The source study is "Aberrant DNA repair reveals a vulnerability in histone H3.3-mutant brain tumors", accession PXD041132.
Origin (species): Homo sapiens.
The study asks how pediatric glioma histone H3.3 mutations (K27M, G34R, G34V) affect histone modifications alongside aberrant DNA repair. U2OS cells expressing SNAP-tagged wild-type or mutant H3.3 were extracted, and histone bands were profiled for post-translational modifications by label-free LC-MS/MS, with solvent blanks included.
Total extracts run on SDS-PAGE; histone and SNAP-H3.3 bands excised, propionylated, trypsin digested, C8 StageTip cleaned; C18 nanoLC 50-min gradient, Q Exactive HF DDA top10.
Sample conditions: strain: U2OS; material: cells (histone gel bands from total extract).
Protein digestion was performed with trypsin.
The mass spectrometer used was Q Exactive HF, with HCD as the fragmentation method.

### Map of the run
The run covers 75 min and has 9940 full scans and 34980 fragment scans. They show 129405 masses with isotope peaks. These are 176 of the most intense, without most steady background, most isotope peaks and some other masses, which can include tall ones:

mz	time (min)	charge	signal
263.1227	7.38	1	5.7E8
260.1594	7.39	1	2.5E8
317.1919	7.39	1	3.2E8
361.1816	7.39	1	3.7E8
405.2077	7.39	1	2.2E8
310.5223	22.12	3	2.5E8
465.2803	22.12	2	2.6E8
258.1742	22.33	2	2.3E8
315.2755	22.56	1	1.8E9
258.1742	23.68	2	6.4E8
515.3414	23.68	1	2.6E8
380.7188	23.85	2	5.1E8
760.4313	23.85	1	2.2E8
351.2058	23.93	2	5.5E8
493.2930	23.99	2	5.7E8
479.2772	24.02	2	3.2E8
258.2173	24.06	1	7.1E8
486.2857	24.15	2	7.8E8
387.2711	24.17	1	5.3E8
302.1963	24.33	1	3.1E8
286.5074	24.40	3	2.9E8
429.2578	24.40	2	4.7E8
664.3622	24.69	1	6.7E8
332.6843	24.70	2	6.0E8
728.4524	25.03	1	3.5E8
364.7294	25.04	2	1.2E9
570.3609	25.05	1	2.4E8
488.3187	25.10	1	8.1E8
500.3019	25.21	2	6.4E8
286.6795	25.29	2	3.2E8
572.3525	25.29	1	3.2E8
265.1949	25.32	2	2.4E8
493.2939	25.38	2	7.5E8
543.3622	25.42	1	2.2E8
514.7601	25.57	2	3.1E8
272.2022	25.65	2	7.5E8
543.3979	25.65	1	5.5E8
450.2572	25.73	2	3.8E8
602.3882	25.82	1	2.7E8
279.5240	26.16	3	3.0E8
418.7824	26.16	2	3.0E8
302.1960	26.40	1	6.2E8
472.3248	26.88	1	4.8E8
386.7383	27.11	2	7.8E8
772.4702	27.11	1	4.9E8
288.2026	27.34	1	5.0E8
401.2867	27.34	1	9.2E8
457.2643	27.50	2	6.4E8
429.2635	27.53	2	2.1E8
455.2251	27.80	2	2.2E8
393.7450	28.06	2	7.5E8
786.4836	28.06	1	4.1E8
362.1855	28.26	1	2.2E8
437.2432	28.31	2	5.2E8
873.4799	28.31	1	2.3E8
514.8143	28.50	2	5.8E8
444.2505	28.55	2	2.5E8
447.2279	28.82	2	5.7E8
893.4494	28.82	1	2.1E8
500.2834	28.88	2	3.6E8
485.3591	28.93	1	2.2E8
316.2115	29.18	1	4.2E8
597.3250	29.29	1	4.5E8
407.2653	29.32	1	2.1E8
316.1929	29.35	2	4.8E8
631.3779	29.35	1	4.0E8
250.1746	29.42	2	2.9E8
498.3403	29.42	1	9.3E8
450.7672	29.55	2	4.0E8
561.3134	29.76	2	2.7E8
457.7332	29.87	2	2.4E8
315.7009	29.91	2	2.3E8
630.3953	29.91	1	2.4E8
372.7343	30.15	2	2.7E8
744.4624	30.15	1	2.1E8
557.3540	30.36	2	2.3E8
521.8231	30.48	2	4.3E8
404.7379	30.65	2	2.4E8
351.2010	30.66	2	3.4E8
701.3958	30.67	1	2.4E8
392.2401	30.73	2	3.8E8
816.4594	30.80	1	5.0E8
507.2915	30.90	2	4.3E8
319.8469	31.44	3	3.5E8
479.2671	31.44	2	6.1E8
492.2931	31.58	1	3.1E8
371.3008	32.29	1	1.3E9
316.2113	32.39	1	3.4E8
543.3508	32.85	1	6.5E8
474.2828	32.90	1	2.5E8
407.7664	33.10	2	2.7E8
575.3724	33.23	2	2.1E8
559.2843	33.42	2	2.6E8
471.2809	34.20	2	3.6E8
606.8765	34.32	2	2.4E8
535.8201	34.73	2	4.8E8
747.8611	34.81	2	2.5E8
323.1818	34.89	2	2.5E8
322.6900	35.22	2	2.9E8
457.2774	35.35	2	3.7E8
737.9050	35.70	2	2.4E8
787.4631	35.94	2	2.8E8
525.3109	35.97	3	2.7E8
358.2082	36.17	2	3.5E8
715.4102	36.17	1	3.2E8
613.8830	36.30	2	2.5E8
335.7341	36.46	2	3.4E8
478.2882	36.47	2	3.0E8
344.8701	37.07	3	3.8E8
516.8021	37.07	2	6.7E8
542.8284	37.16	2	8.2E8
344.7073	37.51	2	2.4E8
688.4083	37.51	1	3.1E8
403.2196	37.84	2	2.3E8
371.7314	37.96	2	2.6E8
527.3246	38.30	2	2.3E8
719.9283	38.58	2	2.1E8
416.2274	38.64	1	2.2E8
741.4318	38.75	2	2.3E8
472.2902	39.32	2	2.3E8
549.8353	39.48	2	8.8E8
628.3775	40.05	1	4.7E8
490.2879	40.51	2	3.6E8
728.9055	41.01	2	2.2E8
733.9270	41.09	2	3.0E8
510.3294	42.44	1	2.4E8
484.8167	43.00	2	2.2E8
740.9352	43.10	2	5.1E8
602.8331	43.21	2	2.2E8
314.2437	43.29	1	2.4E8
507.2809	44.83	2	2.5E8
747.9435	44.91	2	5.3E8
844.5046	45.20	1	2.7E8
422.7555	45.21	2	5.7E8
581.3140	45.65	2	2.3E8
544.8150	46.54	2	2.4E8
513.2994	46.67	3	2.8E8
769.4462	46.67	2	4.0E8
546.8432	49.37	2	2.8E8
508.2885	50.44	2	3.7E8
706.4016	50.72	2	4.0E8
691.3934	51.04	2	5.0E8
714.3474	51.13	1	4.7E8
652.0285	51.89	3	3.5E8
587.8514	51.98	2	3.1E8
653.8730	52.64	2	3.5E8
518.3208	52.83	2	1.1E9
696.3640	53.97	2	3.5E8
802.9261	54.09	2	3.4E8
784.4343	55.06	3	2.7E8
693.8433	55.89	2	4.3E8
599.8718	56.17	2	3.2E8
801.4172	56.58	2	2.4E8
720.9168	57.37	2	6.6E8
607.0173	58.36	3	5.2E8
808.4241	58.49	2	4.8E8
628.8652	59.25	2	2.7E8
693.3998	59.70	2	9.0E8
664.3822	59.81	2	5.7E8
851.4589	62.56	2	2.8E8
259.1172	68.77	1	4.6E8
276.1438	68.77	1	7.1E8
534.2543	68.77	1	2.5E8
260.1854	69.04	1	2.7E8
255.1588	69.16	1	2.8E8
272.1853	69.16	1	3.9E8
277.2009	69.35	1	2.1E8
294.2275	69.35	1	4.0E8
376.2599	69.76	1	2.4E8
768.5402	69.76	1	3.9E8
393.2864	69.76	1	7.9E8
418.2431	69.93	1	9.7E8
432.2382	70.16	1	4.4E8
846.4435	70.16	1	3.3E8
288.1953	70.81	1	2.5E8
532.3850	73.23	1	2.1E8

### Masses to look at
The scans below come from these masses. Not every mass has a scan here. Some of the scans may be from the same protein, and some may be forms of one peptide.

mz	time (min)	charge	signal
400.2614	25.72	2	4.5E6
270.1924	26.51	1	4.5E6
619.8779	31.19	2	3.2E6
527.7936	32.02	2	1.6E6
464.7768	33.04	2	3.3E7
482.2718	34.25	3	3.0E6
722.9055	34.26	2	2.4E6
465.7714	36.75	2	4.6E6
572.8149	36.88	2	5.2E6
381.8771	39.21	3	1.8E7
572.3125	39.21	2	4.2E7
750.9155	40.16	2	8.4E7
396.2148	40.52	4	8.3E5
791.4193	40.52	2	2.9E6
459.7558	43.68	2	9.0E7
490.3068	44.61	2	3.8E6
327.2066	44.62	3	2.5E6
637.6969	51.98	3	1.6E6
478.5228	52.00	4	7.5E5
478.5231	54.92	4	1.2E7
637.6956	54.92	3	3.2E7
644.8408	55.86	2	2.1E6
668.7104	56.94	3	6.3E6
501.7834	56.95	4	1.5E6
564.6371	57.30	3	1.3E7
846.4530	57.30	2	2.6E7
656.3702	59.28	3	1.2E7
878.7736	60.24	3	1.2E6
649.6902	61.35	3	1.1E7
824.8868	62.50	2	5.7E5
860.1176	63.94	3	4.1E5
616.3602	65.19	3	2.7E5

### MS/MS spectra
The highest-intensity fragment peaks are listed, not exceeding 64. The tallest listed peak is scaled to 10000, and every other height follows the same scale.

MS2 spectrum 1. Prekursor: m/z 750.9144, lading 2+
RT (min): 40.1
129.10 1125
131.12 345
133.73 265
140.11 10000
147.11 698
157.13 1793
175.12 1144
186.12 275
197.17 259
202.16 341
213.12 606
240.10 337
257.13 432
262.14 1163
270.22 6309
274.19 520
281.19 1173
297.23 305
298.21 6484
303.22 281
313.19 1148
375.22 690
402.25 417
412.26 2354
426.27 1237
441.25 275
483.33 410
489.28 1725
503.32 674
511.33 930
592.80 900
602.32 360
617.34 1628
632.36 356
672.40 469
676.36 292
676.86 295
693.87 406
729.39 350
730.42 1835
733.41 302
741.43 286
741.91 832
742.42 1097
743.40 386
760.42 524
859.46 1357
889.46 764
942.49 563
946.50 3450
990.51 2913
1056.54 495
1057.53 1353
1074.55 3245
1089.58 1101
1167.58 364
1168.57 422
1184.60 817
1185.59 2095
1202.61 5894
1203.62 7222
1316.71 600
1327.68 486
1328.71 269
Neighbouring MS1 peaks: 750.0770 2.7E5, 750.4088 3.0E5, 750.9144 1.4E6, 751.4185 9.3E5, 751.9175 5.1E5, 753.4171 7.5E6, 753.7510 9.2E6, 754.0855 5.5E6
Top hit: K[Propionyl]LNVTEQEKIDK (prob. 90%)
Source protein: Alpha-enolase (ENO1, P06733)
Fragment annotation:
129.10: y1-H2O
147.11: y1
157.13: a1
262.14: y2
270.22: a2
281.19: b2-NH3
298.21: b2
375.22: y3
412.26: b3
483.33: a4
503.32: y4
511.33: b4
602.32: y10²⁺
632.36: y5
741.91: parent-H2O²⁺
742.42: parent-H2O²⁺+i
743.40: y6-NH3
760.42: y6
889.46: y7
990.51: y8
1089.58: y9
1203.62: y10
1316.71: y11

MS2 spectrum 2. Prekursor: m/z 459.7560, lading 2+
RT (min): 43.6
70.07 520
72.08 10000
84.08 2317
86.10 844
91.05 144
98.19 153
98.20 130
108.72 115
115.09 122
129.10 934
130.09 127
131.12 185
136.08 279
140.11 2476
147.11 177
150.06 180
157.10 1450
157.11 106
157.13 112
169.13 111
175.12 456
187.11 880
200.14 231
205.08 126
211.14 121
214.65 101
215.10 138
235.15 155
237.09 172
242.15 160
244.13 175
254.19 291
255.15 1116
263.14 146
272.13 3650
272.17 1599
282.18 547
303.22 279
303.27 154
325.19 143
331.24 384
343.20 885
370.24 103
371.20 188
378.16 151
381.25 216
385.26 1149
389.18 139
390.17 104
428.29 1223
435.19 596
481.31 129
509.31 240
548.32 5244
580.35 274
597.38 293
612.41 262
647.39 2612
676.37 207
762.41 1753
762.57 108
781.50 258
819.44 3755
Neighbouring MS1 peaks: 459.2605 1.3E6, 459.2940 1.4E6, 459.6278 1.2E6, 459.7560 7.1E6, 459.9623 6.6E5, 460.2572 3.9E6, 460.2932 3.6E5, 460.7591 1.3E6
Top hit: VGDVYIPR (prob. 99%)
Source protein: Serine/arginine-rich splicing factor 2 (SRSF2, Q01130) (or a close relative)
Fragment annotation:
70.07: imm. P
72.08: imm. V
86.10: imm. L/I
129.10: a2
136.08: imm. Y
157.10: b2
157.11: y1-H2O
175.12: y1
187.11: internal DV-CO
211.14: internal IP
215.10: internal DV
235.15: internal VY-CO
244.13: a3
255.15: y2-NH3
263.14: internal VY
272.13: b3
272.17: y2
343.20: a4
371.20: b4
378.16: internal DVY
385.26: y3
435.19: internal GDVY
548.32: y4
647.39: y5
762.41: y6
819.44: y7

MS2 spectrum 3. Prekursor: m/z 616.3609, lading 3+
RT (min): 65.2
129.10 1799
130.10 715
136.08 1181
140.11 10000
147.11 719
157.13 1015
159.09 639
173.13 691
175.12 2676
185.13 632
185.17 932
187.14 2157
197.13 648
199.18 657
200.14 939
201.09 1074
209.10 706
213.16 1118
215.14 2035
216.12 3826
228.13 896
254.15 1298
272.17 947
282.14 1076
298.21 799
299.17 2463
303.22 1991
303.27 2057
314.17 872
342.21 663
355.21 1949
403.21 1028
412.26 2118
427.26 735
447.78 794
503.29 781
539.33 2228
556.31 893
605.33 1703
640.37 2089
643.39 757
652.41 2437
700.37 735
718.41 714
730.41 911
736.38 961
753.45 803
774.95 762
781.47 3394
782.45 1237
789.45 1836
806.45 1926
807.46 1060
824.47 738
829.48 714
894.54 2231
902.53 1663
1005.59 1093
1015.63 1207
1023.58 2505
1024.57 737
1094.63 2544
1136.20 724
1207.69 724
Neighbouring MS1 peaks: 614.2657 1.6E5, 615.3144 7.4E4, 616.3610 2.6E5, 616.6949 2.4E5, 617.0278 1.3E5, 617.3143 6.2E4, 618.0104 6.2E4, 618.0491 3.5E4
Top hit: K[Propionyl]NLVELAELELK[Propionyl]HAK (prob. 55%); or [Propionyl]-KNLVELAELELK[Propionyl]HAK (prob. 35%)
Positional isomers that this scan does not fully resolve.
Source protein: Sorting nexin-6 (SNX6, Q9UNH7)
Fragment annotation for the leading candidate:
129.10: y1-H2O
147.11: y1
157.13: a1
200.14: y2-H2O
282.14: b2-NH3
299.17: b2
314.17: internal ELA
342.21: internal LVE
355.21: y3
412.26: b3
427.26: internal ELK[Propionyl]
447.78: y7²⁺
503.29: y8-H2O²⁺
539.33: y4
640.37: b5
652.41: y5
718.41: y12²⁺
753.45: b6
774.95: y13²⁺
781.47: y6
806.45: b13-H2O²⁺
807.46: b7-NH3
824.47: b7
894.54: y7
1005.59: y8-H2O
1023.58: y8
1094.63: y9
1207.69: y10

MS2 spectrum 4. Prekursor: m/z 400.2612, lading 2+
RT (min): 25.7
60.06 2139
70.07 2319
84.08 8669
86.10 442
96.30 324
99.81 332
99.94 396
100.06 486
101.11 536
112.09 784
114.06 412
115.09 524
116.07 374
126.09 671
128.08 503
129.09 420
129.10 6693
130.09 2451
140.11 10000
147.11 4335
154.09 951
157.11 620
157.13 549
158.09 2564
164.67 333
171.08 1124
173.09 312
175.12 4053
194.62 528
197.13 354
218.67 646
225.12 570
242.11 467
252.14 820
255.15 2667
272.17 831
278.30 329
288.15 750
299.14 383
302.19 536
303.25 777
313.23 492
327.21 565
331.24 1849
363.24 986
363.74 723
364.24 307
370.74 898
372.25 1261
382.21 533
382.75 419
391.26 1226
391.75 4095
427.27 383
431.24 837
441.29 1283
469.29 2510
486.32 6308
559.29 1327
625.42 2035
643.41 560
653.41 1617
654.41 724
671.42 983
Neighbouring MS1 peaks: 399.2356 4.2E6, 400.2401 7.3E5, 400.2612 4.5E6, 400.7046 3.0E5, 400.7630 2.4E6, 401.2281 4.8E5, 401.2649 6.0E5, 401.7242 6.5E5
Top hit: RGAK[Propionyl]AIK (prob. 75%)
Source protein: Phosphoglycerate mutase 2 (PGAM2, P15259), if the peptide is right
Fragment annotation:
84.08: imm. K-NH3
86.10: imm. L/I
101.11: imm. K
112.09: imm. R-NH3
129.10: y1-H2O
130.09: y1-NH3
147.11: y1
313.23: y3-H2O
327.21: b6²⁺
331.24: y3
391.26: parent-H2O²⁺
391.75: parent-NH3²⁺
441.29: a4
469.29: b4
625.42: a6
643.41: y6
653.41: b6

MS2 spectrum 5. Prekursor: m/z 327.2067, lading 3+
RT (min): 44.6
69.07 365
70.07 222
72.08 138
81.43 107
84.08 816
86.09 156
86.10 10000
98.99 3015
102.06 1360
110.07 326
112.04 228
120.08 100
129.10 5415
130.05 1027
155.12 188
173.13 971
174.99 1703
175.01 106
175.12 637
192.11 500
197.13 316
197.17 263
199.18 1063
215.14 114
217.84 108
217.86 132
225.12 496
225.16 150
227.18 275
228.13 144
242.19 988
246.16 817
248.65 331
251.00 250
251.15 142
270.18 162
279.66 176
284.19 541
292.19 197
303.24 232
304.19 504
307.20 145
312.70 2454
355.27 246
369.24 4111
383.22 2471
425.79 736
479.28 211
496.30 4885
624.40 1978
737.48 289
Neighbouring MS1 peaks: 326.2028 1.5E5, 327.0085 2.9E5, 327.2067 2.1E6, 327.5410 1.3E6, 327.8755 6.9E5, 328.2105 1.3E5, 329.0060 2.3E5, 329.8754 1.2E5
Top hit: [Acetyl]-SILKIHAR (prob. 99%)
Source protein: Alpha-enolase (ENO1, P06733)
Fragment annotation:
84.08: imm. K-NH3
86.10: imm. L/I
102.06: a1
110.07: imm. H
130.05: b1
175.12: y1
192.11: y3²⁺
199.18: internal IL-CO
215.14: a2
225.12: b2-H2O
227.18: internal IL
242.19: internal LK
246.16: y2
248.65: y4²⁺
251.15: internal IH
284.19: y7³⁺
304.19: y5-NH3²⁺
312.70: y5²⁺
355.27: internal ILK
369.24: y6²⁺
383.22: y3
425.79: y7²⁺
479.28: y4-NH3
496.30: y4
624.40: y5
737.48: y6

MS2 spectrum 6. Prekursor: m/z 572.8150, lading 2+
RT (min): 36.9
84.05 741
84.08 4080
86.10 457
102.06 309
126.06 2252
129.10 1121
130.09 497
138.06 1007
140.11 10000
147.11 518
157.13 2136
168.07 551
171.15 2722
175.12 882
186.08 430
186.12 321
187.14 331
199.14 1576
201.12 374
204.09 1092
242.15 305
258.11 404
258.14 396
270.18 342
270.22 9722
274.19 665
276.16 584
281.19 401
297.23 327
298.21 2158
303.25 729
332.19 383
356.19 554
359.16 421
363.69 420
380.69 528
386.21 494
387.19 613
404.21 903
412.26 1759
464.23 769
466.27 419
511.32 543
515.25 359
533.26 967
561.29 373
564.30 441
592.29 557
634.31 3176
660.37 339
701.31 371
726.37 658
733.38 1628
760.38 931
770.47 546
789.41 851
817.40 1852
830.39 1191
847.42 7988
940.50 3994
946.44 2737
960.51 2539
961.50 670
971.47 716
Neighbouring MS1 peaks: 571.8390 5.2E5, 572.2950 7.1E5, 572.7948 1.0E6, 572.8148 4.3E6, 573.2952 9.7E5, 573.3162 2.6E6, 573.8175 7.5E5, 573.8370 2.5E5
Against scan 1, this peptide measures about 356.20 Da lighter. The peaks in common include scan 1's b2, b3, b4 and y1. Moved by the same mass: that scan's y5 to 276.16 (y2 here), y6 to 404.21 (y3 here), y7 to 533.26 (y4 here), y8 to 634.31 (y5 here), y9 to 733.38 (y6 here).
Top hit: K[Propionyl]LNVTEQEK (prob. 90%)
Source protein: Alpha-enolase (ENO1, P06733)
Fragment annotation:
84.05: imm. E-H2O
84.08: imm. K-NH3
86.10: imm. L/I
102.06: imm. E
129.10: y1-H2O
130.09: y1-NH3
147.11: y1
157.13: a1
201.12: internal VT
258.11: internal EQ
258.14: y2-H2O
270.22: a2
276.16: y2
281.19: b2-NH3
298.21: b2
359.16: internal TEQ
386.21: y3-H2O
387.19: y3-NH3
404.21: y3
412.26: b3
511.32: b4
515.25: y4-H2O
533.26: y4
564.30: parent-NH3²⁺
634.31: y5
733.38: y6
830.39: y7-NH3
847.42: y7
960.51: y8

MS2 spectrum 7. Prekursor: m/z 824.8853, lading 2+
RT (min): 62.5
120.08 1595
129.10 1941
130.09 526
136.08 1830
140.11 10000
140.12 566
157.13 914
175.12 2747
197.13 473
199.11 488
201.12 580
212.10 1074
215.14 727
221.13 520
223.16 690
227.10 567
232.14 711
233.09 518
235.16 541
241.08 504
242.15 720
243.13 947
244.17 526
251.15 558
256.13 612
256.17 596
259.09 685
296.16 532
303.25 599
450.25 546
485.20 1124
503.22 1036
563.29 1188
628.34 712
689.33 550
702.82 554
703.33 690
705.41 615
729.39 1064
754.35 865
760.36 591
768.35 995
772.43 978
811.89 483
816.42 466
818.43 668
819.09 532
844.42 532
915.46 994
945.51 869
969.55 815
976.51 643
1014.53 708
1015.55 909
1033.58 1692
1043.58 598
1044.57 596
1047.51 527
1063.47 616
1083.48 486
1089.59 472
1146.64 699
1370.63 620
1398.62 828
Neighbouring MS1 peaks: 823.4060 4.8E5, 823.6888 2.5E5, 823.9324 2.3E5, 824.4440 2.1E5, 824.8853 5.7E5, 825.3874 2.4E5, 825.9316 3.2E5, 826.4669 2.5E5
Top hit: no reliable match

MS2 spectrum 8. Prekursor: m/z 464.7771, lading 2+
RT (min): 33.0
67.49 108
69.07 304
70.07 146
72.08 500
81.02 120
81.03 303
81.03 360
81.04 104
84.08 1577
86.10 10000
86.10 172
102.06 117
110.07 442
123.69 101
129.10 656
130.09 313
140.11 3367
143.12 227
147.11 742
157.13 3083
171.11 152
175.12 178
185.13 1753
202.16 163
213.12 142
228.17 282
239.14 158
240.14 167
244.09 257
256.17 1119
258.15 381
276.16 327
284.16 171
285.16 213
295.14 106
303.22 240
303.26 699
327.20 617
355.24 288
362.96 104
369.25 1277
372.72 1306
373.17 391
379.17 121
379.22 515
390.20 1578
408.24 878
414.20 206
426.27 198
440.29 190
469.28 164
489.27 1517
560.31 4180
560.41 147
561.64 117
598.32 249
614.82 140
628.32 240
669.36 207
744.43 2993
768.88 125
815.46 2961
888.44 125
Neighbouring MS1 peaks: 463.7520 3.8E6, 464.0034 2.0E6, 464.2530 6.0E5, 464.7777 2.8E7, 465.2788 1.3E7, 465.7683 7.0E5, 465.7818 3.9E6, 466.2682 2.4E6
Top hit: IAK[Propionyl]AVNEK (prob. 90%)
Source protein: Alpha-enolase (ENO1, P06733)
Fragment annotation:
72.08: imm. V
84.08: imm. K-NH3
86.10: imm. L/I
102.06: imm. E
129.10: y1-H2O
130.09: y1-NH3
143.12: internal AV-CO
147.11: y1
157.13: a2
171.11: internal AV
185.13: b2
228.17: internal AK[Propionyl]-CO
244.09: internal NE
256.17: internal AK[Propionyl]
258.15: y2-H2O
276.16: y2
285.16: internal AVN
327.20: b6²⁺
355.24: internal K[Propionyl]AV
369.25: b3
372.72: y6²⁺
373.17: y3-NH3
390.20: y3
408.24: y7²⁺
414.20: internal AVNE
426.27: internal AK[Propionyl]AV
440.29: b4
469.28: internal K[Propionyl]AVN
489.27: y4
560.31: y5
744.43: y6
815.46: y7

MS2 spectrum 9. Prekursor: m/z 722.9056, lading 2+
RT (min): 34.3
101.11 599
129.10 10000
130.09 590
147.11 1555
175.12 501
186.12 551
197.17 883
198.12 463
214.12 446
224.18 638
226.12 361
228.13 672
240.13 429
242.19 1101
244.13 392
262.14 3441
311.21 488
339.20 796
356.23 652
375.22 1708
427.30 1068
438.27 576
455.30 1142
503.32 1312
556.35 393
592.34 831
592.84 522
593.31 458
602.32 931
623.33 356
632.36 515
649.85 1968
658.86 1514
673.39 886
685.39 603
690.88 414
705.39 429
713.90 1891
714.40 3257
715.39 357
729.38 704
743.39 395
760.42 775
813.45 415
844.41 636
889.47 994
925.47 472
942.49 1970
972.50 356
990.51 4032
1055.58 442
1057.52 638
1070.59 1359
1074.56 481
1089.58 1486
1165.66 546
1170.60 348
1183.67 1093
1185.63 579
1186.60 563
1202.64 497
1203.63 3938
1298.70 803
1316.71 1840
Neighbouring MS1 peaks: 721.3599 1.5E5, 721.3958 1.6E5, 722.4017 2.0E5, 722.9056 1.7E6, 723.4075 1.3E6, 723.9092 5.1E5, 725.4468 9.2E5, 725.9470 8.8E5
Compared with scan 1, the neutral mass is about 56.02 Da lighter. Recurring here: scan 1's y5, y6, y7, y8, y9, y10, y10²⁺ and y11. Shifted by that mass: that scan's b3 to 356.23, b4 to 455.30.
Top hit: KLNVTEQEKIDK (prob. 99%)
Source protein: Alpha-enolase (ENO1, P06733)
Fragment annotation:
101.11: a1
129.10: y1-H2O
130.09: y1-NH3
147.11: y1
186.12: internal NV-CO
214.12: internal NV
224.18: b2-H2O
228.13: internal LN
242.19: b2
244.13: y2-H2O
262.14: y2
339.20: b3-NH3
356.23: b3
375.22: y3
427.30: a4
438.27: b4-NH3
455.30: b4
503.32: y4
556.35: b5
592.34: b10²⁺
593.31: y10-H2O²⁺
602.32: y10²⁺
632.36: y5
649.85: b11²⁺
658.86: y11²⁺
685.39: b6
713.90: parent-H2O²⁺
714.40: parent-NH3²⁺
743.39: y6-NH3
760.42: y6
813.45: b7
889.47: y7
925.47: b8-NH3
942.49: b8
972.50: y8-H2O
990.51: y8
1070.59: b9
1089.58: y9
1165.66: b10-H2O
1183.67: b10
1185.63: y10-H2O
1186.60: y10-NH3
1203.63: y10
1298.70: b11
1316.71: y11

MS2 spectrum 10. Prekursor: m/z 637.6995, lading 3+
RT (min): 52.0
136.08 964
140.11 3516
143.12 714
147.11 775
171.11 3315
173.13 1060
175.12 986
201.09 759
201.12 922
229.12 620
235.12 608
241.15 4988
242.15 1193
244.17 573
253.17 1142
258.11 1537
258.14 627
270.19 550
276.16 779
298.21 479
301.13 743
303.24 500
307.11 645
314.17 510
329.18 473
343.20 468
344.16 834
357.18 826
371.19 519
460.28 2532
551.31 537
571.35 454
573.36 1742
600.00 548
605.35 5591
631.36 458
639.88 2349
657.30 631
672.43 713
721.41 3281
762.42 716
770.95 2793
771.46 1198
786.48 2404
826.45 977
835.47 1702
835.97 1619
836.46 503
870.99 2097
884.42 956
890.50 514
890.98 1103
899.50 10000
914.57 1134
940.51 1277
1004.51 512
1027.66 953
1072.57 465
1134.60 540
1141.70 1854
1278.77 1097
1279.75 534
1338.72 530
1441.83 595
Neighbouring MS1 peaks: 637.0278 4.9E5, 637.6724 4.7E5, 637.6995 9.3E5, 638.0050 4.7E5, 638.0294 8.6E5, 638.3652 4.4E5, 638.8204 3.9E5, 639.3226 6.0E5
Top hit: IGAEVYHNLKNVIK[Propionyl]EK (prob. 90%)
Source protein: Alpha-enolase (ENO1, P06733)
Fragment annotation:
136.08: imm. Y
143.12: a2
147.11: y1
171.11: b2
201.09: internal AE
201.12: internal EV-CO
229.12: internal EV
242.15: b3
258.11: internal GAE
258.14: y2-H2O
276.16: y2
298.21: internal IK[Propionyl]
301.13: internal YH
314.17: internal K[Propionyl]E
343.20: a4
357.18: internal GAEV
371.19: b4
460.28: y3
571.35: y9²⁺
573.36: y4
600.00: y15³⁺
631.36: y10-NH3²⁺
639.88: y10²⁺
672.43: y5
721.41: y11²⁺
762.42: y12-NH3²⁺
770.95: y12²⁺
786.48: y6
826.45: y13-H2O²⁺
835.47: y13²⁺
870.99: y14²⁺
884.42: b8
890.50: y15-H2O²⁺
890.98: y15-NH3²⁺
899.50: y15²⁺
914.57: y7
1027.66: y8
1141.70: y9
1338.72: b12
1441.83: y11

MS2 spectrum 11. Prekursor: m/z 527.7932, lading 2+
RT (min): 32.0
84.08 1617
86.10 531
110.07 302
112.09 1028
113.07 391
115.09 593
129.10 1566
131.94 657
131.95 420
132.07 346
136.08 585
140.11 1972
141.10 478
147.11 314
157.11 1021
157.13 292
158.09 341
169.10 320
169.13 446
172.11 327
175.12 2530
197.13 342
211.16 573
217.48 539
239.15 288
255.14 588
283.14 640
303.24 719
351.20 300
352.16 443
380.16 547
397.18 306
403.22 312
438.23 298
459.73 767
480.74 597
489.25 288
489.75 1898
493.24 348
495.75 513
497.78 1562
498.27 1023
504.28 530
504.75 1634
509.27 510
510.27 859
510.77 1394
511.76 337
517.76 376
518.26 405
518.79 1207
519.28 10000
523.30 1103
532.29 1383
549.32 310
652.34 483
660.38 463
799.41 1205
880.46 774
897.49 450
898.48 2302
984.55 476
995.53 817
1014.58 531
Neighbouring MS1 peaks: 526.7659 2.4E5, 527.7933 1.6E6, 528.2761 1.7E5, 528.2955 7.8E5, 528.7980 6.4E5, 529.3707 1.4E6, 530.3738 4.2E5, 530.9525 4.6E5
Top hit: RVFEKYGR (prob. 99%)
Source protein: Serine/arginine-rich splicing factor 2 (SRSF2, Q01130) (or a close relative)
Fragment annotation:
84.08: imm. K-NH3
112.09: imm. R-NH3
136.08: imm. Y
157.11: y1-H2O
158.09: y1-NH3
175.12: y1
239.15: b2-NH3
403.22: b6-H2O²⁺
504.28: internal VFEK
518.79: parent-H2O²⁺
519.28: parent-NH3²⁺
523.30: y4
532.29: b4
652.34: y5
660.38: b5
799.41: y6
880.46: b7
898.48: y7

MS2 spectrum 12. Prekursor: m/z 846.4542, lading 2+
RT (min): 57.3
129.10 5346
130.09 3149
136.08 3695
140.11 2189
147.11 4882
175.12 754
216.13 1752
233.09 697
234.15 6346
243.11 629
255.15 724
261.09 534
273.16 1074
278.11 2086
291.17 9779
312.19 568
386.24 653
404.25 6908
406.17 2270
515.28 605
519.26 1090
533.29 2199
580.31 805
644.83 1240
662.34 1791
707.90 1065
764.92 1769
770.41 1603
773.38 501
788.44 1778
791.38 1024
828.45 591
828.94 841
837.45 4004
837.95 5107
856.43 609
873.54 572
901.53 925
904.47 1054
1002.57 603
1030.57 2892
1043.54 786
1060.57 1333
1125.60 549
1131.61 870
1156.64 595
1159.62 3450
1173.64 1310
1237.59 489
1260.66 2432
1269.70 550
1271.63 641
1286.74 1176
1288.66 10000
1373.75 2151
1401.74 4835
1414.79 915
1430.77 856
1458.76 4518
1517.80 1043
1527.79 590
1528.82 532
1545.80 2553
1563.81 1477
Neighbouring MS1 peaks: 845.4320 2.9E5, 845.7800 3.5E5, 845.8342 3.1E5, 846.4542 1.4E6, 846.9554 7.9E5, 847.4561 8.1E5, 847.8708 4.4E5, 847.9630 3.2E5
Top hit: YNQLLRIEEELGSK (prob. 99%)
Source protein: Alpha-enolase (ENO1, P06733)
Fragment annotation:
129.10: y1-H2O
130.09: y1-NH3
136.08: imm. Y
147.11: y1
216.13: y2-H2O
234.15: y2
243.11: internal NQ
261.09: b2-NH3
273.16: y3-H2O
278.11: b2
291.17: y3
386.24: y4-H2O
404.25: y4
406.17: b3
515.28: y5-H2O
519.26: b4
533.29: y5
580.31: b9²⁺
644.83: b10²⁺
662.34: y6
707.90: y12²⁺
764.92: y13²⁺
788.44: b6
791.38: y7
837.45: parent-H2O²⁺
837.95: parent-NH3²⁺
873.54: a7
901.53: b7
904.47: y8
1002.57: a8
1030.57: b8
1043.54: y9-NH3
1060.57: y9
1159.62: b9
1173.64: y10
1260.66: a10
1269.70: y11-NH3
1271.63: b10-NH3
1286.74: y11
1288.66: b10
1373.75: a11
1401.74: b11
1414.79: y12
1430.77: a12
1458.76: b12
1517.80: a13
1527.79: b13-H2O
1545.80: b13

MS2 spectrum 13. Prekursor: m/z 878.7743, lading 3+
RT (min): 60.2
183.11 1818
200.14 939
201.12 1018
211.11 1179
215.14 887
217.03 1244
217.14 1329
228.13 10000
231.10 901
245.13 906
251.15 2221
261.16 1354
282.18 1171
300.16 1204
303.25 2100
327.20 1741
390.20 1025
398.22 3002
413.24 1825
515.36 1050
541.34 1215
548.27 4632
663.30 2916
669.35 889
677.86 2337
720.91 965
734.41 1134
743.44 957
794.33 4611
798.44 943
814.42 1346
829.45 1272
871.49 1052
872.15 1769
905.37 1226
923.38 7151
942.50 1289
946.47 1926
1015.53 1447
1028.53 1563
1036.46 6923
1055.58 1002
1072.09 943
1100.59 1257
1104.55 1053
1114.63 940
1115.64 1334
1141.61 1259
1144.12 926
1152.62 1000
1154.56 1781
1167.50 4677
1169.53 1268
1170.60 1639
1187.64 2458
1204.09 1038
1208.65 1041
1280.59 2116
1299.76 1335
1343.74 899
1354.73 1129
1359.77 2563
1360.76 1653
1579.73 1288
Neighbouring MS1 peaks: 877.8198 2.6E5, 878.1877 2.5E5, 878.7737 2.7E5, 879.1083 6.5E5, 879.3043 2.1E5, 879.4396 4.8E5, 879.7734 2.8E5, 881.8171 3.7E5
Top hit: LNVTEQEKIDK[Propionyl]LMIEMDGTENK (prob. 90%)
Source protein: Alpha-enolase (ENO1, P06733)
Fragment annotation:
183.11: internal VT-H2O
200.14: a2
201.12: internal VT
211.11: b2-NH3
217.14: internal LM-CO
228.13: b2
231.10: internal TE
245.13: internal LM
261.16: y2
300.16: internal DK[Propionyl]
327.20: b3
390.20: y3
413.24: internal IDK[Propionyl]
541.34: internal KIDK[Propionyl]
548.27: y5
663.30: y6
669.35: b11-NH3²⁺
677.86: b11²⁺
734.41: b12²⁺
794.33: y7
905.37: y8-H2O
923.38: y8
942.50: b8
1036.46: y9
1055.58: b9
1154.56: y19²⁺
1167.50: y10
1170.60: b10
1204.09: y20²⁺
1280.59: y11
1354.73: b11
1579.73: y13

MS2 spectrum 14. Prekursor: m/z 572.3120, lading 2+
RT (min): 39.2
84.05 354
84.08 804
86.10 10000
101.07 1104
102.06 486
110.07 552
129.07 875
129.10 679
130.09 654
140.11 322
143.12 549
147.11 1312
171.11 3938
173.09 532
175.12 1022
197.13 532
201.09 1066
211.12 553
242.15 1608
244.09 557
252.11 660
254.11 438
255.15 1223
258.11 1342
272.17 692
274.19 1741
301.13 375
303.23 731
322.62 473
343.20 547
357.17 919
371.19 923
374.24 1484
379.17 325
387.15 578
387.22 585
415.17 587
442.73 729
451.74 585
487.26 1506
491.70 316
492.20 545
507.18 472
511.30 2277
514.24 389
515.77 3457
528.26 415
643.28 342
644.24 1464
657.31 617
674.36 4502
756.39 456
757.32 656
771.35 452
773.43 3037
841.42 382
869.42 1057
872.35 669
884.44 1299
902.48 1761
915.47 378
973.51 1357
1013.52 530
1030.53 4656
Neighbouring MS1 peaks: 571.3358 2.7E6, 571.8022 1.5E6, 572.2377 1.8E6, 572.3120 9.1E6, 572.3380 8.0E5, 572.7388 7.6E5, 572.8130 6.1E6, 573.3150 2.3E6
Compared with scan 10, the neutral mass is about 767.47 Da lighter. The peaks in common include that scan's b2, b3, b4, b8 and y1. Shifted by that mass, divided by the ion's charge: scan 10's y11 to 674.36 (y5 here), y12²⁺ to 387.22 (y6²⁺ here), y13²⁺ to 451.74 (y7²⁺ here), y14²⁺ to 487.26 (y8²⁺ here), y15²⁺ to 515.77 (y9²⁺ here).
Top hit: IGAEVYHNLK (prob. 99%)
Source protein: Alpha-enolase (ENO1, P06733)
Fragment annotation:
84.05: imm. E-H2O
84.08: imm. K-NH3
86.10: imm. L/I
101.07: internal GA-CO
102.06: imm. E
110.07: imm. H
129.07: internal GA
129.10: y1-H2O
130.09: y1-NH3
143.12: a2
147.11: y1
171.11: b2
173.09: internal AE-CO
201.09: internal AE
242.15: b3
252.11: internal HN
258.11: internal GAE
301.13: internal YH
343.20: a4
357.17: internal GAEV
371.19: b4
374.24: y3
387.22: y6²⁺
415.17: internal YHN
442.73: y7-H2O²⁺
451.74: y7²⁺
487.26: y8²⁺
511.30: y4
514.24: internal VYHN
515.77: y9²⁺
528.26: internal YHNL
674.36: y5
773.43: y6
884.44: b8
902.48: y7
973.51: y8
1013.52: y9-NH3
1030.53: y9

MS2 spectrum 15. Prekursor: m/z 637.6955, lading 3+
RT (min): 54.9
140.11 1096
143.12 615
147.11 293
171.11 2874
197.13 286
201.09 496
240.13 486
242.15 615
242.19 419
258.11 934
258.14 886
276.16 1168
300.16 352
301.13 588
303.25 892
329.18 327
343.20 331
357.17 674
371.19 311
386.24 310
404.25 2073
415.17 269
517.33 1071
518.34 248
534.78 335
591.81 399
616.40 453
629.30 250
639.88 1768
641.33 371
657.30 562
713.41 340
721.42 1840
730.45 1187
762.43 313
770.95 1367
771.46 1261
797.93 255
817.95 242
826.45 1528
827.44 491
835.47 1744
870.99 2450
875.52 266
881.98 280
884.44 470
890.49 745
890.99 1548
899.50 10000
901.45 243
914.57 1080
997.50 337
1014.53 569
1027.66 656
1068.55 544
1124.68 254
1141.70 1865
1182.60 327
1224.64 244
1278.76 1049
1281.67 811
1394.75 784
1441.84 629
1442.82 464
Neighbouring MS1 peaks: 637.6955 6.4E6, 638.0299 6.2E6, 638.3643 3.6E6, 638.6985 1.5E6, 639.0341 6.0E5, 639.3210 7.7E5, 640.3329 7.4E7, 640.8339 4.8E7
Same precursor as scan 10, but 3 min later. A modification may sit on another residue here, which would move the fragments between the two sites. The peaks in common include scan 10's y8, y9, y10²⁺, y11²⁺, y12²⁺, y13²⁺, y14²⁺ and y15²⁺.
Top hit: IGAEVYHNLK[Propionyl]NVIKEK (prob. 90%)
Source protein: Alpha-enolase (ENO1, P06733)
Fragment annotation:
143.12: a2
147.11: y1
171.11: b2
201.09: internal AE
242.15: b3
242.19: internal IK
258.11: internal GAE
276.16: y2
300.16: internal AEV
301.13: internal YH
343.20: a4
371.19: b4
386.24: y3-H2O
404.25: y3
415.17: internal YHN
517.33: y4
616.40: y5
639.88: y10²⁺
721.42: y11²⁺
730.45: y6
762.43: y12-NH3²⁺
770.95: y12²⁺
835.47: y13²⁺
870.99: y14²⁺
884.44: b8
890.49: y15-H2O²⁺
890.99: y15-NH3²⁺
899.50: y15²⁺
914.57: y7
997.50: b9
1027.66: y8
1124.68: y9-NH3
1141.70: y9
1278.76: y10
1394.75: b12

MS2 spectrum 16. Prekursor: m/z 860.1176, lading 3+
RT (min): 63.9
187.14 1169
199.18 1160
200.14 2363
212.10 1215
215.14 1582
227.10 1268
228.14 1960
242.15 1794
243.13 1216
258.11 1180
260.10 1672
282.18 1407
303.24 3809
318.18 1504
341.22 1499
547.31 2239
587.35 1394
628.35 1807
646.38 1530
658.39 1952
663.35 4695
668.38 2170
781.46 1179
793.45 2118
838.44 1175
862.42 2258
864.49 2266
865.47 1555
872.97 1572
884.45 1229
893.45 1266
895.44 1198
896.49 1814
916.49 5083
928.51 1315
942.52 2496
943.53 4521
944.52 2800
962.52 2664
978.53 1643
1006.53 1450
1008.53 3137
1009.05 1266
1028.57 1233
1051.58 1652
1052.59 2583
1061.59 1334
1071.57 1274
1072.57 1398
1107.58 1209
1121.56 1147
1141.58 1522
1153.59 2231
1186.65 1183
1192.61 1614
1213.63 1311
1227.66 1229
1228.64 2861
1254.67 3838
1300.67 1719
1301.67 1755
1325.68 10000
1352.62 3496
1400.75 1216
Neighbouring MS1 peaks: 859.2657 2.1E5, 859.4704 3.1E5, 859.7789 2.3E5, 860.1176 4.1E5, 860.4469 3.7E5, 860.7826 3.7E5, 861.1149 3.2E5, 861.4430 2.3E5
Top hit: NIIQQAIDAGEVPSYNAFVK[Propionyl]ESK picked at isotope +1 (prob. 20%); or NIIQQAIDAGEVPSYNAFVKESK[Propionyl] picked at isotope +1 (prob. 20%)
Positional isomers that this scan does not fully resolve.
Source protein: DnaJ homolog subfamily C member 9 (DNAJC9, Q8WXX5), if the peptide is right
Fragment annotation for the leading candidate:
200.14: a2
228.14: b2
258.11: internal AGE
318.18: internal AFV
341.22: b3
547.31: y4
646.38: y5
663.35: y11²⁺
668.38: b6
781.46: b7
793.45: y6
864.49: y7
896.49: b8
978.53: y8
1006.53: b10-H2O
1141.58: y9
1153.59: b11
1228.64: y10
1325.68: y11

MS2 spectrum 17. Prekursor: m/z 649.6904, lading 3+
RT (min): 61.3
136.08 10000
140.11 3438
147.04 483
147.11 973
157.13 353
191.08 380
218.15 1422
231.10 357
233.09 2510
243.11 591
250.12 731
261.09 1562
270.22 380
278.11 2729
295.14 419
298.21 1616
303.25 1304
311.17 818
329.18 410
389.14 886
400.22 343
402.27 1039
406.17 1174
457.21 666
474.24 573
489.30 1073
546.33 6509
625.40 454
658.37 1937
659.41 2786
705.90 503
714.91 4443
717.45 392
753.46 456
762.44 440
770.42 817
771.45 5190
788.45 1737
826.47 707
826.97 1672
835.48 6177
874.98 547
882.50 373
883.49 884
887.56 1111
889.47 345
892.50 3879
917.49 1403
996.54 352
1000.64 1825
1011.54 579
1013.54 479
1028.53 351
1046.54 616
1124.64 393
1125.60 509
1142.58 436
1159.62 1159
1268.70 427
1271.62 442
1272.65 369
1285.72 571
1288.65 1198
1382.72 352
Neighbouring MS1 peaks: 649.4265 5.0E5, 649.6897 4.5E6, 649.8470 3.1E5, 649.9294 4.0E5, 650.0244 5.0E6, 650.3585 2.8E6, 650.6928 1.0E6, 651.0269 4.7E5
Against scan 12, the neutral mass is about 255.16 Da heavier. The peaks in common include scan 12's b2, b3, b9, b10 and y1. Shifted by that mass: scan 12's y2 to 489.30 (y4 here), y3 to 546.33 (y5 here), y4 to 659.41 (y6 here), y6 to 917.49 (y8 here), y7 to 1046.54 (y9 here).
Top hit: YNQLLRIEEELGSK[Propionyl]AK (prob. 90%)
Source protein: Alpha-enolase (ENO1, P06733)
Fragment annotation:
136.08: imm. Y
147.11: y1
218.15: y2
243.11: internal NQ
250.12: a2
261.09: b2-NH3
278.11: b2
311.17: internal GSK[Propionyl]-H2O
329.18: internal GSK[Propionyl]
389.14: b3-NH3
400.22: internal GSK[Propionyl]A
402.27: y3
406.17: b3
489.30: y4
546.33: y5
658.37: y11²⁺
659.41: y6
705.90: y12-H2O²⁺
714.91: y12²⁺
771.45: y13²⁺
826.47: y14-H2O²⁺
826.97: y14-NH3²⁺
835.48: y14²⁺
883.49: y15-H2O²⁺
892.50: y15²⁺
917.49: y8
1013.54: b8-NH3
1028.53: y9-H2O
1046.54: y9
1142.58: b9-NH3
1159.62: b9
1271.62: b10-NH3
1288.65: b10

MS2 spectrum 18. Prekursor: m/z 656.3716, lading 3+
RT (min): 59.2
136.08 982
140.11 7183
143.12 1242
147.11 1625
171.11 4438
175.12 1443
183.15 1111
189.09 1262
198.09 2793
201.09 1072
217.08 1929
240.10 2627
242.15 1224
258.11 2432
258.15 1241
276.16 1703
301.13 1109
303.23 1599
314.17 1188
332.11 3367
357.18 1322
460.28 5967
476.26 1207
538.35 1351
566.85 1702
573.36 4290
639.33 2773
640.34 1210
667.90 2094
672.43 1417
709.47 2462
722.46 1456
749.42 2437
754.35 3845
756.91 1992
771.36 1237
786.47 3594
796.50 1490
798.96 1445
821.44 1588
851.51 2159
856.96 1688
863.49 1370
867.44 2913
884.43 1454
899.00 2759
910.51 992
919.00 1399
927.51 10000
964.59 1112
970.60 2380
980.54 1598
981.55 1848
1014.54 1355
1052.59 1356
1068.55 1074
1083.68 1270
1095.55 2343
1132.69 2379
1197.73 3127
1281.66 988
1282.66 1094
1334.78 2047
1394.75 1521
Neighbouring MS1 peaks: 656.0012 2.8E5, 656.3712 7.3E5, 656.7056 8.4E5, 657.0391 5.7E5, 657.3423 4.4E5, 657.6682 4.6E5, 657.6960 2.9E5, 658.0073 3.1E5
Compared with scan 10, this peptide measures about 56.02 Da heavier. Shared peaks include that scan's b3, b8, y1, y2, y3, y4, y5 and y6. Moved by the same mass, divided by the ion's charge: scan 10's b12 to 1394.75, y7 to 970.60, y8 to 1083.68, y9 to 1197.73, y10²⁺ to 667.90.
Top hit: IGAEVYHNLK[Propionyl]NVIK[Propionyl]EK (prob. 90%)
Source protein: Alpha-enolase (ENO1, P06733)
Fragment annotation:
136.08: imm. Y
143.12: a2
147.11: y1
171.11: b2
201.09: internal AE
240.10: internal GAE-H2O
242.15: b3
258.11: internal GAE
258.15: y2-H2O
276.16: y2
301.13: internal YH
314.17: internal K[Propionyl]E
357.18: internal GAEV
460.28: y3
573.36: y4
667.90: y10²⁺
672.43: y5
749.42: y11²⁺
786.47: y6
798.96: y12²⁺
863.49: y13²⁺
884.43: b8
899.00: y14²⁺
919.00: y15-NH3²⁺
927.51: y15²⁺
970.60: y7
1083.68: y8
1197.73: y9
1334.78: y10
1394.75: b12

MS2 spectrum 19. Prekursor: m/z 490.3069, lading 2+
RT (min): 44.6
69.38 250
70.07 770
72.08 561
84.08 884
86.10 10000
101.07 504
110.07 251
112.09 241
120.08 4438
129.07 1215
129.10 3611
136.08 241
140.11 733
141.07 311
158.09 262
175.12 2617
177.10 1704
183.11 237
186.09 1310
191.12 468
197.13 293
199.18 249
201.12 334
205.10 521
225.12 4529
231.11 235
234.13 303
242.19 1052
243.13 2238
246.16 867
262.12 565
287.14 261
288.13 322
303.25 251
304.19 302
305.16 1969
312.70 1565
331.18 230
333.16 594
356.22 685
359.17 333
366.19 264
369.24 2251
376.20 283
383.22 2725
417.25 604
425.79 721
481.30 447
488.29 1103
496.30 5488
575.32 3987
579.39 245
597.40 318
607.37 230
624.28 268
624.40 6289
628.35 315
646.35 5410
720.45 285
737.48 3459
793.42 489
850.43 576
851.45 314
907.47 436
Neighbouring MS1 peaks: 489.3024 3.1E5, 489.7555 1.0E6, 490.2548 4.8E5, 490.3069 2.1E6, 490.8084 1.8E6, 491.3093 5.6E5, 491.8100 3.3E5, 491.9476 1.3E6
The same neutral mass as scan 5, in a different charge state and at about the same time. The peaks in common include that scan's y2, y3, y4, y5, y5²⁺, y6, y6²⁺ and y7²⁺.
Top hit: [Acetyl]-SILKIHAR (prob. 99%)
Source protein: Alpha-enolase (ENO1, P06733)
Fragment annotation:
84.08: imm. K-NH3
86.10: imm. L/I
110.07: imm. H
112.09: imm. R-NH3
158.09: y1-NH3
175.12: y1
225.12: b2-H2O
242.19: internal LK
243.13: b2
246.16: y2
304.19: y5-NH3²⁺
312.70: y5²⁺
356.22: b3
366.19: y3-NH3
369.24: y6²⁺
383.22: y3
425.79: y7²⁺
481.30: parent-H2O²⁺
496.30: y4
579.39: b5-H2O
597.40: b5
607.37: y5-NH3
624.40: y5
720.45: y6-NH3
737.48: y6
Apparently also in the isolation window: AGGFASALER/2 at m/z 489.75, with b2 129.07, b3 186.09, b4 333.16, y3 417.25, y4 488.29, y5 575.32, y6 646.35, y7 793.42, y9 907.47

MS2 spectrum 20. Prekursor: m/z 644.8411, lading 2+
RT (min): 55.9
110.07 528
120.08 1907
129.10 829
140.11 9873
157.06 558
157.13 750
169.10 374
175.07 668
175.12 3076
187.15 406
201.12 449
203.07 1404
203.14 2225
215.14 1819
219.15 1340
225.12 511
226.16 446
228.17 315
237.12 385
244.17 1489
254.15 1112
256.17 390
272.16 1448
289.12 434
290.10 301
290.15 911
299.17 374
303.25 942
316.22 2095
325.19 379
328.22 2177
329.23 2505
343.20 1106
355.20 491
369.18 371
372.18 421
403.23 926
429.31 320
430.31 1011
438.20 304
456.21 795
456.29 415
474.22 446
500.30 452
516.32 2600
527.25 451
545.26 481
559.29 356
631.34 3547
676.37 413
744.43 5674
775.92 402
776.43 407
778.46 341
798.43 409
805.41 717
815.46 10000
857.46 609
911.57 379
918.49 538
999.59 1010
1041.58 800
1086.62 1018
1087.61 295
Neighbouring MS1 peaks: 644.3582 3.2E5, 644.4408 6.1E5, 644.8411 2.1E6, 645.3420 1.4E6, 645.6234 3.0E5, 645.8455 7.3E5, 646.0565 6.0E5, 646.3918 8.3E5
Top hit: SDSK[Propionyl]ALDLLDR (prob. 90%)
Source protein: Mitogen-activated protein kinase 3 (MAPK3, P27361)
Fragment annotation:
175.07: a2
175.12: y1
203.07: b2
228.17: internal K[Propionyl]A-CO
244.17: internal SK[Propionyl]-CO
254.15: internal SK[Propionyl]-H2O
256.17: internal K[Propionyl]A
272.16: internal SK[Propionyl]
290.10: b3
290.15: y2
325.19: internal SK[Propionyl]A-H2O
343.20: internal SK[Propionyl]A
403.23: y3
456.21: b4-H2O
474.22: b4
500.30: y8²⁺
516.32: y4
527.25: b5-H2O
545.26: b5
631.34: y5
744.43: y6
798.43: y7-NH3
815.46: y7
999.59: y8
1086.62: y9

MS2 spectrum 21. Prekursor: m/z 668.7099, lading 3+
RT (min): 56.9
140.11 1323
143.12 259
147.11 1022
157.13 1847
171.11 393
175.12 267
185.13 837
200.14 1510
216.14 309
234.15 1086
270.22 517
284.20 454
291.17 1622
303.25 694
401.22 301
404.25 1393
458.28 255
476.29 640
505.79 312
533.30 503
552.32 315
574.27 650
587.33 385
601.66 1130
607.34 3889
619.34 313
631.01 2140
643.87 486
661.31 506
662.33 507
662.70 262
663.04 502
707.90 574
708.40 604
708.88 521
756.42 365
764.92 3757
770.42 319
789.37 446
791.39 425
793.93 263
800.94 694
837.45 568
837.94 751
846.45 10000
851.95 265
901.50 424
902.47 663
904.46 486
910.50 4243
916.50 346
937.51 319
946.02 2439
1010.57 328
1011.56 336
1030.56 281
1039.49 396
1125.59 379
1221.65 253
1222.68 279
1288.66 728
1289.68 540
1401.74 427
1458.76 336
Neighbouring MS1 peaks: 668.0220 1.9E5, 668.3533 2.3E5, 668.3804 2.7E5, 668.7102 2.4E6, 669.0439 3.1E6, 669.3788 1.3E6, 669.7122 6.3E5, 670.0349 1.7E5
Against scan 12, the neutral mass is about 312.21 Da heavier. Recurring here: scan 12's y3, y4, y5, y6, y7, y8, y12²⁺ and y13²⁺. Shifted by that mass, divided by the ion's charge: that scan's b10²⁺ to 800.94 (b13²⁺ here).
Top hit: LAKYNQLLRIEEELGSK (prob. 99%)
Source protein: Alpha-enolase (ENO1, P06733)
Fragment annotation:
143.12: internal LG-CO
147.11: y1
157.13: a2
171.11: internal LG
185.13: b2
200.14: internal AK
216.14: y2-H2O
234.15: y2
291.17: y3
404.25: y4
458.28: b4-H2O
476.29: b4
533.30: y5
587.33: y10²⁺
607.34: y15³⁺
631.01: y16³⁺
643.87: y11²⁺
662.33: y6
662.70: parent-H2O³⁺
663.04: parent-NH3³⁺
707.90: y12²⁺
708.40: y12²⁺+i
756.42: y13-NH3²⁺
764.92: y13²⁺
791.39: y7
800.94: b13²⁺
837.45: y14-H2O²⁺
837.94: y14-NH3²⁺
846.45: y14²⁺
901.50: y15-H2O²⁺
904.46: y8
910.50: y15²⁺
937.51: y16-NH3²⁺
946.02: y16²⁺

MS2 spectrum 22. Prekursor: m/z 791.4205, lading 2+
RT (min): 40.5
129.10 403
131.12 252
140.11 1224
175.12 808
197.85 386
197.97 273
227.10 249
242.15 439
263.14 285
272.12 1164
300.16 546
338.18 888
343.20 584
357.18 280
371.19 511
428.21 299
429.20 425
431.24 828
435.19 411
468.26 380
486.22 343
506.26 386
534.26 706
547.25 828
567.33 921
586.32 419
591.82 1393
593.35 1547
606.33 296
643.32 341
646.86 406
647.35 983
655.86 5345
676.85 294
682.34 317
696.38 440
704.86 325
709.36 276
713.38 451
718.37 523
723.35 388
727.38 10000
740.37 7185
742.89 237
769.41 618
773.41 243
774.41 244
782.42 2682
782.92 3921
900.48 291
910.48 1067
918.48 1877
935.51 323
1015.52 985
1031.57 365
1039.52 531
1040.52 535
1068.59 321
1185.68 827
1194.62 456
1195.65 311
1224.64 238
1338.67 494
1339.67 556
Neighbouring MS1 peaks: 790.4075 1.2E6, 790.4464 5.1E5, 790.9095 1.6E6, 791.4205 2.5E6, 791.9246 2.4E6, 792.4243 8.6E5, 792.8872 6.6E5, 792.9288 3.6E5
Against scan 2, the neutral mass is about 663.33 Da heavier. The peaks in common include that scan's b3 and b4. Shifted by that mass: that scan's y2 to 935.51 (y7 here).
Top hit: VGDVYIPRDRYTK (prob. 99%)
Source protein: Serine/arginine-rich splicing factor 2 (SRSF2, Q01130)
Fragment annotation:
129.10: a2
272.12: b3
343.20: a4
371.19: b4
435.19: internal GDVY
468.26: y7²⁺
506.26: a5
534.26: b5
567.33: y4
586.32: b10²⁺
606.33: y9²⁺
646.86: y10-H2O²⁺
647.35: y10-NH3²⁺
655.86: y10²⁺
704.86: y11-NH3²⁺
713.38: y11²⁺
718.37: b12²⁺
782.42: parent-H2O²⁺
782.92: parent-NH3²⁺
918.48: y7-NH3
935.51: y7
1015.52: b9
1031.57: y8-NH3
1194.62: y9-NH3

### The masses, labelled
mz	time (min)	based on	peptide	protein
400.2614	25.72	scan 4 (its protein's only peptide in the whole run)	RGAK[Propionyl]AIK (uncertain)	PGAM2, if the peptide is right (rests on one peptide)
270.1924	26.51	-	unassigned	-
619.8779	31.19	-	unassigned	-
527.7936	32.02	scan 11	RVFEKYGR	SRSF2 (or a close relative)
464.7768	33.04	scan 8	IAK[Propionyl]AVNEK	ENO1
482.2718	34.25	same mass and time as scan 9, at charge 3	KLNVTEQEKIDK	ENO1
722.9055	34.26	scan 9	KLNVTEQEKIDK	ENO1
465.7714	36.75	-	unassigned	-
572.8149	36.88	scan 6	K[Propionyl]LNVTEQEK	ENO1
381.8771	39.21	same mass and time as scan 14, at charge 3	IGAEVYHNLK	ENO1
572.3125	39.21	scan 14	IGAEVYHNLK	ENO1
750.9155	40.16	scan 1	K[Propionyl]LNVTEQEKIDK	ENO1
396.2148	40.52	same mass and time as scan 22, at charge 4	VGDVYIPRDRYTK	SRSF2
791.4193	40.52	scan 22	VGDVYIPRDRYTK	SRSF2
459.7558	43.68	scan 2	VGDVYIPR	SRSF2 (or a close relative)
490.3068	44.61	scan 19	[Acetyl]-SILKIHAR	ENO1
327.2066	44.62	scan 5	[Acetyl]-SILKIHAR	ENO1
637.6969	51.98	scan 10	IGAEVYHNLKNVIK[Propionyl]EK	ENO1
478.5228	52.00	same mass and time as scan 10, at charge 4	IGAEVYHNLKNVIK[Propionyl]EK	ENO1
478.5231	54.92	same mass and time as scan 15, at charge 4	IGAEVYHNLK[Propionyl]NVIKEK	ENO1
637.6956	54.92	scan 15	IGAEVYHNLK[Propionyl]NVIKEK	ENO1
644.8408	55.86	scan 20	SDSK[Propionyl]ALDLLDR	MAPK3
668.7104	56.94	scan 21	LAKYNQLLRIEEELGSK	ENO1
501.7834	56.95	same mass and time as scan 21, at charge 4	LAKYNQLLRIEEELGSK	ENO1
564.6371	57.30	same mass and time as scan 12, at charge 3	YNQLLRIEEELGSK	ENO1
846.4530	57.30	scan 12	YNQLLRIEEELGSK	ENO1
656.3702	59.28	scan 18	IGAEVYHNLK[Propionyl]NVIK[Propionyl]EK	ENO1
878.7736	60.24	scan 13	LNVTEQEKIDK[Propionyl]LMIEMDGTENK	ENO1
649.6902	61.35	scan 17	YNQLLRIEEELGSK[Propionyl]AK	ENO1
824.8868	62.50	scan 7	unassigned	-
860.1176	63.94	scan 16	NIIQQAIDAGEVPSYNAFVK[Propionyl]ESK picked at isotope +1 (only a guess)	DNAJC9, if the peptide is right
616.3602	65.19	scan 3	K[Propionyl]NLVELAELELK[Propionyl]HAK (site uncertain)	SNX6

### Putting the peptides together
- Scans 1, 5, 6, 8, 9, 10, 12, 13, 14, 15, 17, 18, 19 and 21: 10 peptides of Alpha-enolase (ENO1, P06733). These scans cover residues 2-9, 81-103, 184-199, 328-335 and 404-422 of its 434 residues.
- Scans 2, 11 and 22: 3 peptides of Serine/arginine-rich splicing factor 2 (SRSF2, Q01130). These scans cover residues 32-52 of its 221 residues. 2 of the peptides could also come from a close relative.